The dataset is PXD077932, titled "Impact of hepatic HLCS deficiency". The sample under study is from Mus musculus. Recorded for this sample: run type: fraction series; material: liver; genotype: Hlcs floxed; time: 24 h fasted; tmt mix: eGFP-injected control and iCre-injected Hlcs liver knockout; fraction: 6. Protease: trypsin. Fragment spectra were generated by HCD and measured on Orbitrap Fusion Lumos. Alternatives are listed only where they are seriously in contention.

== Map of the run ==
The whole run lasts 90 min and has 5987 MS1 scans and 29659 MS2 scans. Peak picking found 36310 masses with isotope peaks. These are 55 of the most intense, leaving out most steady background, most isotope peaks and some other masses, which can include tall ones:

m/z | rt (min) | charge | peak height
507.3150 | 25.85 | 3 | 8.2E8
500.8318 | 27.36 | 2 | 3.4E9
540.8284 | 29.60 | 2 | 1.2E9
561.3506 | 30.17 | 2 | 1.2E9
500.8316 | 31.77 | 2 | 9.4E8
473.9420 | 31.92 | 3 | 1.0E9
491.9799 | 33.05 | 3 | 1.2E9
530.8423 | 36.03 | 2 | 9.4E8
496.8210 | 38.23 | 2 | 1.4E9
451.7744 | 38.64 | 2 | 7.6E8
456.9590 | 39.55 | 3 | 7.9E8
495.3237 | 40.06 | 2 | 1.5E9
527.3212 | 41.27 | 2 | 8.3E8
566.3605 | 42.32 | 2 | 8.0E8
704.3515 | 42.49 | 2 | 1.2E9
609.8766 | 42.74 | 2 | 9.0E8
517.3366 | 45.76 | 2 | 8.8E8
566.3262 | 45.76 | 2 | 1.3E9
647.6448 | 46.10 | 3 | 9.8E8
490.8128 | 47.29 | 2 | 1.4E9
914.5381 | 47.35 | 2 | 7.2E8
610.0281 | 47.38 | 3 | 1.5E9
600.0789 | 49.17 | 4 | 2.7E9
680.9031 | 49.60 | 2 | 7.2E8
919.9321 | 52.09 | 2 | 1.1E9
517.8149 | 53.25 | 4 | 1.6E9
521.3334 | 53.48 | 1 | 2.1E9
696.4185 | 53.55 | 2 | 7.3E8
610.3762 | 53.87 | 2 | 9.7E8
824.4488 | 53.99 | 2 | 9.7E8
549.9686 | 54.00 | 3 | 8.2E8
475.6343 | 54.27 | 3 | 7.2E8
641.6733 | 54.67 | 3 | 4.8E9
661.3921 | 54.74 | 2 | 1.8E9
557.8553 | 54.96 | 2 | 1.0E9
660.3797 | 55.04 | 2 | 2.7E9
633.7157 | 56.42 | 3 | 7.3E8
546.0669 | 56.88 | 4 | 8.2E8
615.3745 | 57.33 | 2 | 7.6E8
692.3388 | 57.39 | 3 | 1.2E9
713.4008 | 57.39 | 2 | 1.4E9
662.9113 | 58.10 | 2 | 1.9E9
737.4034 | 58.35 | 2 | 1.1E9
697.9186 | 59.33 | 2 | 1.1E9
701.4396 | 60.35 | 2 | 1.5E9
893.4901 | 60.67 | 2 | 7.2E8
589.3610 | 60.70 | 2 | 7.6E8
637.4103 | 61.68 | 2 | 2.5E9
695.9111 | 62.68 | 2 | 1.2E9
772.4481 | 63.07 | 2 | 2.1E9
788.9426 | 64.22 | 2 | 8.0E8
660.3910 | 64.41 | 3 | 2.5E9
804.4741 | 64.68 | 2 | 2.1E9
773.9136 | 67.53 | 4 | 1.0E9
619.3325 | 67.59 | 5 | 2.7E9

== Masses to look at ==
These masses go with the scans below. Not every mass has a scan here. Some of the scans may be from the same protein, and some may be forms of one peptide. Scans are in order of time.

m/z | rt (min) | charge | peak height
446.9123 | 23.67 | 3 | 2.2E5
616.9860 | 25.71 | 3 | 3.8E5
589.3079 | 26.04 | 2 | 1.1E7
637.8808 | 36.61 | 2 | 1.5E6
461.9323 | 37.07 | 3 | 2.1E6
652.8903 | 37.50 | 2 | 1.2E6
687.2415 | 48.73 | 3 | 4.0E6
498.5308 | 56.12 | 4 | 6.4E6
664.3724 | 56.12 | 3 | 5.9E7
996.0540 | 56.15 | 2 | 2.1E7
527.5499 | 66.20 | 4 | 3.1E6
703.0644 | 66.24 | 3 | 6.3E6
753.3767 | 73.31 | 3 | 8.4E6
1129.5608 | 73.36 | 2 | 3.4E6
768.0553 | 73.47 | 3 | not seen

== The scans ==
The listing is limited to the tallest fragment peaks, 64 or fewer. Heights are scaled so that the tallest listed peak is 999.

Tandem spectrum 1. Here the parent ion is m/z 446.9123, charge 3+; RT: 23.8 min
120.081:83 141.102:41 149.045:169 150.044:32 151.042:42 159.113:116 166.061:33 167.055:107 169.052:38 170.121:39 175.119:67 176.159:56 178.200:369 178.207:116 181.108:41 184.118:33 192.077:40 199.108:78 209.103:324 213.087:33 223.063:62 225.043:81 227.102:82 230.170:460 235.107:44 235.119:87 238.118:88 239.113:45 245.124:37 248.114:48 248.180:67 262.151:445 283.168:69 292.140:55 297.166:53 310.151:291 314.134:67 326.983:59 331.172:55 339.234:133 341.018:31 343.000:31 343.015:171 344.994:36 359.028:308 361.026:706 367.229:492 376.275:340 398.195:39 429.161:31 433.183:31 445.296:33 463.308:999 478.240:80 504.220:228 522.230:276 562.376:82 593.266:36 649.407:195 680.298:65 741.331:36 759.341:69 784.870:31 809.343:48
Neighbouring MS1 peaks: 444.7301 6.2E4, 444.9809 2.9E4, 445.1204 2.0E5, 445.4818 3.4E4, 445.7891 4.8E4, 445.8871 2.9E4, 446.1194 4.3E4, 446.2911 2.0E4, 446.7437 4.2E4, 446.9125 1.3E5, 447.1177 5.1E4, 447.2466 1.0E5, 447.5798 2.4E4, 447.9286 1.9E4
Candidate: AHTPDPASVSK(+229.16) (prob. 99%)
Annotated peaks:
181.11 → a2
209.10 → b2
230.17 → cleaved tag
292.14 → b3-H2O
310.15 → b3
314.13 → internal TPD
376.28 → y1
445.30 → y2-H2O
463.31 → y2
504.22 → b5-H2O
522.23 → b5
562.38 → y3
649.41 → y4
759.34 → b8-H2O

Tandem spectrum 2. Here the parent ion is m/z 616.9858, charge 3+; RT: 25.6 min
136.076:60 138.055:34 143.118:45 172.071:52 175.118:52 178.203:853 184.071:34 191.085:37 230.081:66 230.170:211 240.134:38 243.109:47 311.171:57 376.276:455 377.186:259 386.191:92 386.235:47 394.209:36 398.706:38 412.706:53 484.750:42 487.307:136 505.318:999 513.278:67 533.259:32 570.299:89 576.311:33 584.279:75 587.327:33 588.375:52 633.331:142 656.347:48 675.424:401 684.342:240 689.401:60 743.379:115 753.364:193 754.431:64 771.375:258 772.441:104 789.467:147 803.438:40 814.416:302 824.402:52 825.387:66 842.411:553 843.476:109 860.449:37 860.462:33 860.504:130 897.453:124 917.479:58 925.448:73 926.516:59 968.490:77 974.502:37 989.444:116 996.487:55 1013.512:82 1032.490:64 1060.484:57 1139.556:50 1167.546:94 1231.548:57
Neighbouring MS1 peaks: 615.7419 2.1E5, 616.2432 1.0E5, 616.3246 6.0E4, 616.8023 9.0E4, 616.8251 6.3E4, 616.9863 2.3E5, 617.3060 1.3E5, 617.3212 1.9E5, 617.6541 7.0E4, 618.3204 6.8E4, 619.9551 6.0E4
Candidate: RLNEGNSAM(+15.99)ANGIEK(+229.16) (prob. 99%)
Annotated peaks:
172.07 → internal GN
230.17 → cleaved tag
243.11 → internal ANG
376.28 → y1
377.19 → b7-H2O²⁺
386.19 → b7²⁺
386.24 → y5-H2O²⁺
412.71 → b8-H2O²⁺
487.31 → y2-H2O
505.32 → y2
513.28 → b4
570.30 → b5
656.35 → a6
675.42 → y4
684.34 → b6
743.38 → a7
753.36 → b7-H2O
771.38 → b7
772.44 → y5-NH3
789.47 → y5
814.42 → a8
824.40 → b8-H2O
825.39 → b8-NH3
842.41 → b8
843.48 → y6-NH3
860.50 → y6
925.45 → b9-CH4SO
989.44 → b9
996.49 → b10-CH4SO
1032.49 → a10
1060.48 → b10
1167.55 → b12-CH4SO
1231.55 → b12

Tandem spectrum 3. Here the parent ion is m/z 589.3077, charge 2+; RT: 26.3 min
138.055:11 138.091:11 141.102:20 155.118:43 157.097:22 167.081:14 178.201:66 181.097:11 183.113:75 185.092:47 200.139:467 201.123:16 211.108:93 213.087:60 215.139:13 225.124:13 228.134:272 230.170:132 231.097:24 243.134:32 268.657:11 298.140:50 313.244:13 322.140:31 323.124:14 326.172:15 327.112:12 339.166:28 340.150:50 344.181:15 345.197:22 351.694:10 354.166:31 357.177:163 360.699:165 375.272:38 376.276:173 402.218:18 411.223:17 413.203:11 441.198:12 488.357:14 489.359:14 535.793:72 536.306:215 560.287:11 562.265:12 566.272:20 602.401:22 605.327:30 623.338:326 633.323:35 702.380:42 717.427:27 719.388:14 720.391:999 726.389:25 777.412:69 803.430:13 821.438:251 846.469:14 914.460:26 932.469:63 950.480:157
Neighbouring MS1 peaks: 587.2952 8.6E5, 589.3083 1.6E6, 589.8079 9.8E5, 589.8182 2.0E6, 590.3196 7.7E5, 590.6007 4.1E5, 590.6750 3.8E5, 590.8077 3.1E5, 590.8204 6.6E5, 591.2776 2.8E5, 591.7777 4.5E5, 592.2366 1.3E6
Candidate: NLETPSC(+57.02)K(+229.16) (prob. 99%)
Annotated peaks:
157.10 → internal PS-CO
167.08 → internal PS-H2O
185.09 → internal PS
200.14 → a2
211.11 → b2-NH3
213.09 → internal ET-H2O
215.14 → internal LE-CO
225.12 → internal LE-H2O
228.13 → b2
230.17 → cleaved tag
231.10 → internal ET
243.13 → internal LE
326.17 → internal LET-H2O
339.17 → b3-H2O
340.15 → b3-NH3
344.18 → internal LET
351.69 → y4-H2O²⁺
357.18 → b3
360.70 → y4²⁺
376.28 → y1
402.22 → y5-H2O²⁺
411.22 → y5²⁺
441.20 → b4-NH3
536.31 → y2
605.33 → y3-H2O
623.34 → y3
702.38 → y4-H2O
720.39 → y4
803.43 → y5-H2O
821.44 → y5
932.47 → y6-H2O
950.48 → y6

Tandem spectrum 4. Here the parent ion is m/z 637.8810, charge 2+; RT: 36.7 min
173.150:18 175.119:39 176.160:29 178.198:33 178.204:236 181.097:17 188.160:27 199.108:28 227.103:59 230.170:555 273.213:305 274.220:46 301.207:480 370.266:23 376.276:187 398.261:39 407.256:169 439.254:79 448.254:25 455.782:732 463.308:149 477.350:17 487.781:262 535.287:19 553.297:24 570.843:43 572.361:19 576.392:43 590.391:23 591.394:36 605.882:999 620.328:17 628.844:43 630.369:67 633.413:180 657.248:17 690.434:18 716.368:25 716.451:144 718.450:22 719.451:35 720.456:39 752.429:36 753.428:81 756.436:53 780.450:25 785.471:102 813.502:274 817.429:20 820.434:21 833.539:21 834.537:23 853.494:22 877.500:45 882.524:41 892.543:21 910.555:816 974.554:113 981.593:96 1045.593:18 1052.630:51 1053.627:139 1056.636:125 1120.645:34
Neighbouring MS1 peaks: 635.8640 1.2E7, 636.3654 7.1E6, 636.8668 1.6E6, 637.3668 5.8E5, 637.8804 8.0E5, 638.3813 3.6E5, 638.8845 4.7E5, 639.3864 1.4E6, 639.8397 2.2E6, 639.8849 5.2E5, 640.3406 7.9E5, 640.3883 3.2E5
Candidate: (+229.16)-APPM(+15.99)GLSK(+229.16) (prob. 99%)
Annotated peaks:
230.17 → cleaved tag
273.21 → a1
301.21 → b1
370.27 → a2
376.28 → y1
398.26 → b2
407.26 → y6-CH4SO²⁺
439.25 → y6²⁺
455.78 → y7-CH4SO²⁺
463.31 → y2
487.78 → y7²⁺
576.39 → y3
605.88 → precursor-CH4SO²⁺
633.41 → y4
716.45 → y5-CH4SO
780.45 → y5
813.50 → y6-CH4SO
877.50 → y6
910.56 → y7-CH4SO
974.55 → y7

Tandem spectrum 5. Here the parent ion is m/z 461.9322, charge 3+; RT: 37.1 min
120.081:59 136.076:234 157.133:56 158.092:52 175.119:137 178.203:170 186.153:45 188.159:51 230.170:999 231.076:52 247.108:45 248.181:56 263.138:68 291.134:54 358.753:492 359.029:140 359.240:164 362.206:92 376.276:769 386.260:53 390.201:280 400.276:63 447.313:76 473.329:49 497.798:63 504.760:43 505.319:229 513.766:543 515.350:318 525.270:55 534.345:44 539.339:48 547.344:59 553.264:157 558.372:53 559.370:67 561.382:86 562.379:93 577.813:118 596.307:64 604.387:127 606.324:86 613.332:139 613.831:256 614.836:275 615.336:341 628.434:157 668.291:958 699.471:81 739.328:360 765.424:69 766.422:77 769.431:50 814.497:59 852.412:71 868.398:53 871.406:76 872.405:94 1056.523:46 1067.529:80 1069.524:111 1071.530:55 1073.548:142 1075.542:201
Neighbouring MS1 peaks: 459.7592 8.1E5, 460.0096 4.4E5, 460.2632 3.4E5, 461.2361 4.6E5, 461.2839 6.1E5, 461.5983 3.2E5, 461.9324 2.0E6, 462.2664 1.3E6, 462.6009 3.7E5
Candidate: (+229.16)-C(+57.02)YDALRK(+229.16) (prob. 99%)
Annotated peaks:
136.08 → imm. Y
230.17 → cleaved tag
358.75 → y4²⁺
362.21 → a1
376.28 → y1
390.20 → b1
497.80 → y6²⁺
504.76 → b6²⁺
515.35 → y2-NH3
525.27 → a2
553.26 → b2
628.43 → y3-NH3
668.29 → b3
699.47 → y4-NH3
739.33 → b4
814.50 → y5-NH3
852.41 → b5

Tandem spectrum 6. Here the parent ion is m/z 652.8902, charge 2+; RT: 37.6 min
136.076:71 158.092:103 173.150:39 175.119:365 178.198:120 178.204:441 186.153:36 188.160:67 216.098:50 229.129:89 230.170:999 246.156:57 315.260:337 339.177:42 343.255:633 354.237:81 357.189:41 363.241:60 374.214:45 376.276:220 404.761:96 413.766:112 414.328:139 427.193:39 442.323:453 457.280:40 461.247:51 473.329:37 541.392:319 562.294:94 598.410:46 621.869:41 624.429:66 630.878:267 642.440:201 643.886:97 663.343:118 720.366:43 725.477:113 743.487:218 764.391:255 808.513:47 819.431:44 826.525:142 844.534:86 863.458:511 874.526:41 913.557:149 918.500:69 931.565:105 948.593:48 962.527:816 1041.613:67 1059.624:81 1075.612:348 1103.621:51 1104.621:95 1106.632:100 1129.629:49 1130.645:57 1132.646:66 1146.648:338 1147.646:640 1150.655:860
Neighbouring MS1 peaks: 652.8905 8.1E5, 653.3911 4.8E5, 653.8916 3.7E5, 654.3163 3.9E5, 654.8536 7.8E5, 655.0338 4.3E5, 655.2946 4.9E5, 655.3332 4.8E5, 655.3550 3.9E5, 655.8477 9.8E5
Candidate: (+229.16)-LVVTTTSQAR (prob. 99%)
Annotated peaks:
158.09 → y1-NH3
175.12 → y1
216.10 → internal SQ
229.13 → y2-NH3
230.17 → cleaved tag
246.16 → y2
315.26 → a1
343.26 → b1
357.19 → y3-NH3
374.21 → y3
414.33 → a2
442.32 → b2
461.25 → y4
541.39 → b3
562.29 → y5
624.43 → b4-H2O
642.44 → b4
643.89 → precursor-H2O²⁺
663.34 → y6
725.48 → b5-H2O
743.49 → b5
764.39 → y7
826.53 → b6-H2O
844.53 → b6
863.46 → y8
913.56 → b7-H2O
931.57 → b7
962.53 → y9
1041.61 → b8-H2O
1059.62 → b8

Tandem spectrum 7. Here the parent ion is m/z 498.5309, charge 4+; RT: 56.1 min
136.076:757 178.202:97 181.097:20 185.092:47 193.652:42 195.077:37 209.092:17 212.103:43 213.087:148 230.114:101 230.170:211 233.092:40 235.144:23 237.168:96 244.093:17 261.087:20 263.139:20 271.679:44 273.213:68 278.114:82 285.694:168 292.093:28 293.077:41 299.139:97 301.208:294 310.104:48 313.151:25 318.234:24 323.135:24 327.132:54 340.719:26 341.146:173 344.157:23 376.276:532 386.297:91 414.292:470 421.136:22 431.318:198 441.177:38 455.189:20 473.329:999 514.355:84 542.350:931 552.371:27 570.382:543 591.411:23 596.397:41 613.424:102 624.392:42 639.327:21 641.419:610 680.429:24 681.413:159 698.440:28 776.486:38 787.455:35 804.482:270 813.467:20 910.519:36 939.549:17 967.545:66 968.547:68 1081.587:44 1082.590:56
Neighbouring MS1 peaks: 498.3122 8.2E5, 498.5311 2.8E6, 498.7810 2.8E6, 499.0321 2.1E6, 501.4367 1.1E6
Candidate: (+229.16)-AIQVYYNPDQPPK(+229.16) (prob. 99%)
Annotated peaks:
136.08 → imm. Y
185.09 → internal PD-CO
212.10 → internal NP
213.09 → internal PD
230.17 → cleaved tag
235.14 → internal VY-CO
237.17 → y2²⁺
244.09 → internal DQ
263.14 → internal VY
273.21 → a1
278.11 → internal YN
285.69 → y3²⁺
299.14 → internal YY-CO
301.21 → b1
327.13 → internal YY
341.15 → internal PDQ
376.28 → y1
386.30 → a2
414.29 → b2
441.18 → internal YYN
455.19 → internal NPDQ
473.33 → y2
514.36 → a3
542.35 → b3
552.37 → y3-H2O
570.38 → y3
613.42 → a4
624.39 → b4-NH3
641.42 → b4
680.43 → y4-H2O
681.41 → y4-NH3
698.44 → y4
776.49 → a5
787.46 → b5-NH3
804.48 → b5
813.47 → y5
910.52 → y6
939.55 → a6
967.55 → b6
968.55 → b6 iso1
1081.59 → b7
1082.59 → b7 iso1

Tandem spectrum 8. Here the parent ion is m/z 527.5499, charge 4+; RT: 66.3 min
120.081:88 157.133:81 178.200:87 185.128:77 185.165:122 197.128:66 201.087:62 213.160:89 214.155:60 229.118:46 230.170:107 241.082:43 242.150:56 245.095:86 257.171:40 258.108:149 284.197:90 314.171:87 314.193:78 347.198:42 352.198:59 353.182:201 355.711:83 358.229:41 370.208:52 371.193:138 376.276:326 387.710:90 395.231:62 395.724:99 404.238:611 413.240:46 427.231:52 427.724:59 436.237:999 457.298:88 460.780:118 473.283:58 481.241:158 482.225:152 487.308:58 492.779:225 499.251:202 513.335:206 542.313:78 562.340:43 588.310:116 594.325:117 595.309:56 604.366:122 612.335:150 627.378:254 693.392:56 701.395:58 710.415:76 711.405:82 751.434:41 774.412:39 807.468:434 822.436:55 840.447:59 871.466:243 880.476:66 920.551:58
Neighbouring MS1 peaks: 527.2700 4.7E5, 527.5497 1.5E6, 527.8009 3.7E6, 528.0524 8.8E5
Candidate: QIQELVEAIVLPM(+15.99)NHK(+229.16) (prob. 99%)
Annotated peaks:
157.13 → internal AI-CO
185.13 → internal AI
185.17 → internal LV-CO
201.09 → internal EA
213.16 → internal LV
214.16 → a2
229.12 → internal VE
230.17 → cleaved tag
242.15 → b2
245.10 → internal PM(+15.99)
257.17 → y2²⁺
258.11 → internal QE
284.20 → internal AIV
314.17 → internal EAI
314.19 → y3²⁺
352.20 → b3-H2O
353.18 → b3-NH3
355.71 → y4-CH4SO²⁺
370.21 → b3
371.19 → internal IQE
376.28 → y1
387.71 → y4²⁺
404.24 → y5-CH4SO²⁺
413.24 → internal LVEA
427.72 → y5-NH3²⁺
436.24 → y5²⁺
460.78 → y6-CH4SO²⁺
481.24 → b4-H2O
482.23 → b4-NH3
492.78 → y6²⁺
499.25 → b4
513.34 → y2
542.31 → y7²⁺
594.33 → b5-H2O
595.31 → b5-NH3
612.34 → b5
627.38 → y3
693.39 → b6-H2O
710.42 → y4-CH4SO
711.41 → b6
774.41 → y4
807.47 → y5-CH4SO
822.44 → b7-H2O
840.45 → b7
871.47 → y5
920.55 → y6-CH4SO

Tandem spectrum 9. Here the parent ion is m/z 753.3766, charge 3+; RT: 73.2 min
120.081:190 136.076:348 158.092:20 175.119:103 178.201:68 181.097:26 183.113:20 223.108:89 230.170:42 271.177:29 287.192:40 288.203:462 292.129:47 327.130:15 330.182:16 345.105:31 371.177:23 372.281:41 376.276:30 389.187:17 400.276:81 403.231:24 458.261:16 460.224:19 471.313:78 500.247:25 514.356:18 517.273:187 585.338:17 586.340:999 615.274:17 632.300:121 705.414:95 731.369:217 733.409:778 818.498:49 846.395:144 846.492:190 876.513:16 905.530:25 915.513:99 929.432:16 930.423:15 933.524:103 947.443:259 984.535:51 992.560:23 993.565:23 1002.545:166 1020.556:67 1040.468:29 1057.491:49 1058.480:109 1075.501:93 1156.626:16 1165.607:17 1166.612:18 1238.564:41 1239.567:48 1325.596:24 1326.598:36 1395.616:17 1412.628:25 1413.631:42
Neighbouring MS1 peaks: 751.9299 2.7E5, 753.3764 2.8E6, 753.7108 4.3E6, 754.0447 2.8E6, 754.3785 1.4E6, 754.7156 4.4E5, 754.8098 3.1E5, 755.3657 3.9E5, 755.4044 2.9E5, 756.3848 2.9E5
Candidate: (+229.16)-GIADFLSSYQTDVDNDLR (prob. 99%)
Annotated peaks:
120.08 → imm. F
136.08 → imm. Y
158.09 → y1-NH3
175.12 → y1
230.17 → cleaved tag
271.18 → y2-NH3
287.19 → b1
288.20 → y2
292.13 → internal YQ
345.11 → internal DND
372.28 → a2
400.28 → b2
403.23 → y3
471.31 → b3
500.25 → y4-NH3
517.27 → y4
586.34 → b4
615.27 → y5-NH3
632.30 → y5
705.41 → a5
731.37 → y6
733.41 → b5
818.50 → a6
846.40 → y7
846.49 → b6
905.53 → a7
915.51 → b7-H2O
929.43 → y8-H2O
930.42 → y8-NH3
933.52 → b7
947.44 → y8
992.56 → a8
993.57 → a8 iso1
1002.55 → b8-H2O
1020.56 → b8
1057.49 → y9-H2O
1058.48 → y9-NH3
1075.50 → y9
1165.61 → b9-H2O
1166.61 → b9-H2O iso1
1238.56 → y10
1239.57 → y10 iso1
1325.60 → y11
1326.60 → y11 iso1
1412.63 → y12
1413.63 → y12 iso1

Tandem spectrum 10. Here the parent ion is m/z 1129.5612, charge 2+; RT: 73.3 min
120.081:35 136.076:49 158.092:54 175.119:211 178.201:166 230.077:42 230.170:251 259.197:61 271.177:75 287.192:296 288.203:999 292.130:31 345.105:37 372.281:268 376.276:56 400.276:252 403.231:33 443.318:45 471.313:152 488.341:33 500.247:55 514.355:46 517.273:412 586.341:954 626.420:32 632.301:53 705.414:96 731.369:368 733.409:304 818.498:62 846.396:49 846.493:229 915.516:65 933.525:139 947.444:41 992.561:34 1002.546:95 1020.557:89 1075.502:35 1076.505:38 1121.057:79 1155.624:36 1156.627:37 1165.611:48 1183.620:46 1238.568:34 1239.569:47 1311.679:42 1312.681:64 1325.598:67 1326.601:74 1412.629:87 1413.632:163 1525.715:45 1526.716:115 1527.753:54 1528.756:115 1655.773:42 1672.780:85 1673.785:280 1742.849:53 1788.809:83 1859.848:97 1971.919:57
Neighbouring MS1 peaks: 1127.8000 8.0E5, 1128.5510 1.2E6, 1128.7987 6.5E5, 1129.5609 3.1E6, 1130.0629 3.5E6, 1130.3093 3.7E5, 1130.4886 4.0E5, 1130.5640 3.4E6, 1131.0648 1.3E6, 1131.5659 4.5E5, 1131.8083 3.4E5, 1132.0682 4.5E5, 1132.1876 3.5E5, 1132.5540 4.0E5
Same neutral mass as scan 9, at another charge and at about the same time. The peaks in common include that scan's y5, y6, y7, y8, y9, y10, y11 and y12.
Candidate: (+229.16)-GIADFLSSYQTDVDNDLR (prob. 99%)
Annotated peaks:
120.08 → imm. F
136.08 → imm. Y
158.09 → y1-NH3
175.12 → y1
230.08 → internal DN
230.17 → cleaved tag
259.20 → a1
271.18 → y2-NH3
287.19 → b1
288.20 → y2
292.13 → internal YQ
345.11 → internal DND
372.28 → a2
400.28 → b2
403.23 → y3
443.32 → a3
471.31 → b3
500.25 → y4-NH3
517.27 → y4
586.34 → b4
632.30 → y5
705.41 → a5
731.37 → y6
733.41 → b5
818.50 → a6
846.40 → y7
846.49 → b6
915.52 → b7-H2O
933.53 → b7
947.44 → y8
992.56 → a8
1002.55 → b8-H2O
1020.56 → b8
1075.50 → y9
1076.51 → y9 iso1
1121.06 → precursor-NH3²⁺
1155.62 → a9
1156.63 → a9 iso1
1165.61 → b9-H2O
1183.62 → b9
1238.57 → y10
1239.57 → y10 iso1
1311.68 → b10
1312.68 → b10 iso1
1325.60 → y11
1326.60 → y11 iso1
1412.63 → y12
1525.72 → y13
1527.75 → b12
1672.78 → y14
1971.92 → y17

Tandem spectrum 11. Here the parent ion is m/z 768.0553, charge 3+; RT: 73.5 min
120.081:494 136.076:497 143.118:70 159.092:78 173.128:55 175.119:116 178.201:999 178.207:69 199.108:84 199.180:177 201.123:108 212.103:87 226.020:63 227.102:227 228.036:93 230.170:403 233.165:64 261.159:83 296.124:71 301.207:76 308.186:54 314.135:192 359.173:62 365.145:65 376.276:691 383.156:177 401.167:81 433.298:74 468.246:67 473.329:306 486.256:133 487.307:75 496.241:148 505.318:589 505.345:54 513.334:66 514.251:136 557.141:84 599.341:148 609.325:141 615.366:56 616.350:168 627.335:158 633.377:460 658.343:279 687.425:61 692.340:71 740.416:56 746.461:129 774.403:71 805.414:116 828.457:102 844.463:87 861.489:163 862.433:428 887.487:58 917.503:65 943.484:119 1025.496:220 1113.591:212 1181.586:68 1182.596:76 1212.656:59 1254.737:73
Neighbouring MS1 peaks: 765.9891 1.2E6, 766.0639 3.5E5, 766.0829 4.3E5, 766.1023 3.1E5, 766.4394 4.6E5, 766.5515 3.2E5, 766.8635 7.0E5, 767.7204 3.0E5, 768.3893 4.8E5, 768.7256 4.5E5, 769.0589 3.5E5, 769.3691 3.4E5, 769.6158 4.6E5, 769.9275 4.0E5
Candidate: (+229.16)-APMEFGYVGIDSILEQM(+15.99)R at M+1 (prob. 70%)
Annotated peaks:
120.08 → imm. F
136.08 → imm. Y
175.12 → y1
230.17 → cleaved tag
301.21 → b1
658.34 → b4
692.34 → y5
805.41 → b5
828.46 → y7-CH4SO
862.43 → b6
943.48 → y8-CH4SO
1025.50 → b7
1113.59 → y10-CH4SO
1181.59 → b9
1182.60 → b9 iso1
1212.66 → y11-CH4SO

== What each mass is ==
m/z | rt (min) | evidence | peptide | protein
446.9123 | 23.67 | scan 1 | AHTPDPASVSK(+229.16) | Helz2
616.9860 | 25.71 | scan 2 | RLNEGNSAM(+15.99)ANGIEK(+229.16) | Septin9
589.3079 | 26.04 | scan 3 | NLETPSC(+57.02)K(+229.16) | Ak2
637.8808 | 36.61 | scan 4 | (+229.16)-APPM(+15.99)GLSK(+229.16) | Helz2
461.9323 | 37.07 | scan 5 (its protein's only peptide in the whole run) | (+229.16)-C(+57.02)YDALRK(+229.16) | Bckdhb (rests on one peptide)
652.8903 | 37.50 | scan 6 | (+229.16)-LVVTTTSQAR | Helz2
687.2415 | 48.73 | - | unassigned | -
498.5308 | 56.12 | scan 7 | (+229.16)-AIQVYYNPDQPPK(+229.16) | Fgg
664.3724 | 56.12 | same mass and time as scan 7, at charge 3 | (+229.16)-AIQVYYNPDQPPK(+229.16) | Fgg
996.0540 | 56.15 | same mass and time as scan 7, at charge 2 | (+229.16)-AIQVYYNPDQPPK(+229.16) | Fgg
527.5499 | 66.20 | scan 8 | QIQELVEAIVLPM(+15.99)NHK(+229.16) | Psmc3
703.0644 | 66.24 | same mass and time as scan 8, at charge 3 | QIQELVEAIVLPM(+15.99)NHK(+229.16) | Psmc3
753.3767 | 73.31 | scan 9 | (+229.16)-GIADFLSSYQTDVDNDLR | Fgg
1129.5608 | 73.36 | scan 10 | (+229.16)-GIADFLSSYQTDVDNDLR | Fgg
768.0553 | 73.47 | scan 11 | (+229.16)-APMEFGYVGIDSILEQM(+15.99)R at M+1 (uncertain) | Septin9, if the peptide is right

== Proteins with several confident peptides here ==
- Scans 1, 4 and 6: 3 peptides of 3'-5' exoribonuclease HELZ2 (Helz2, E9QAM5). These scans cover residues 327-334, 889-898 and 1541-1551 of its 2947 residues.
- Scans 7, 9 and 10: 2 peptides of Fibrinogen gamma chain (Fgg, Q8VCM7). These scans cover residues 49-66 and 88-100 of its 436 residues.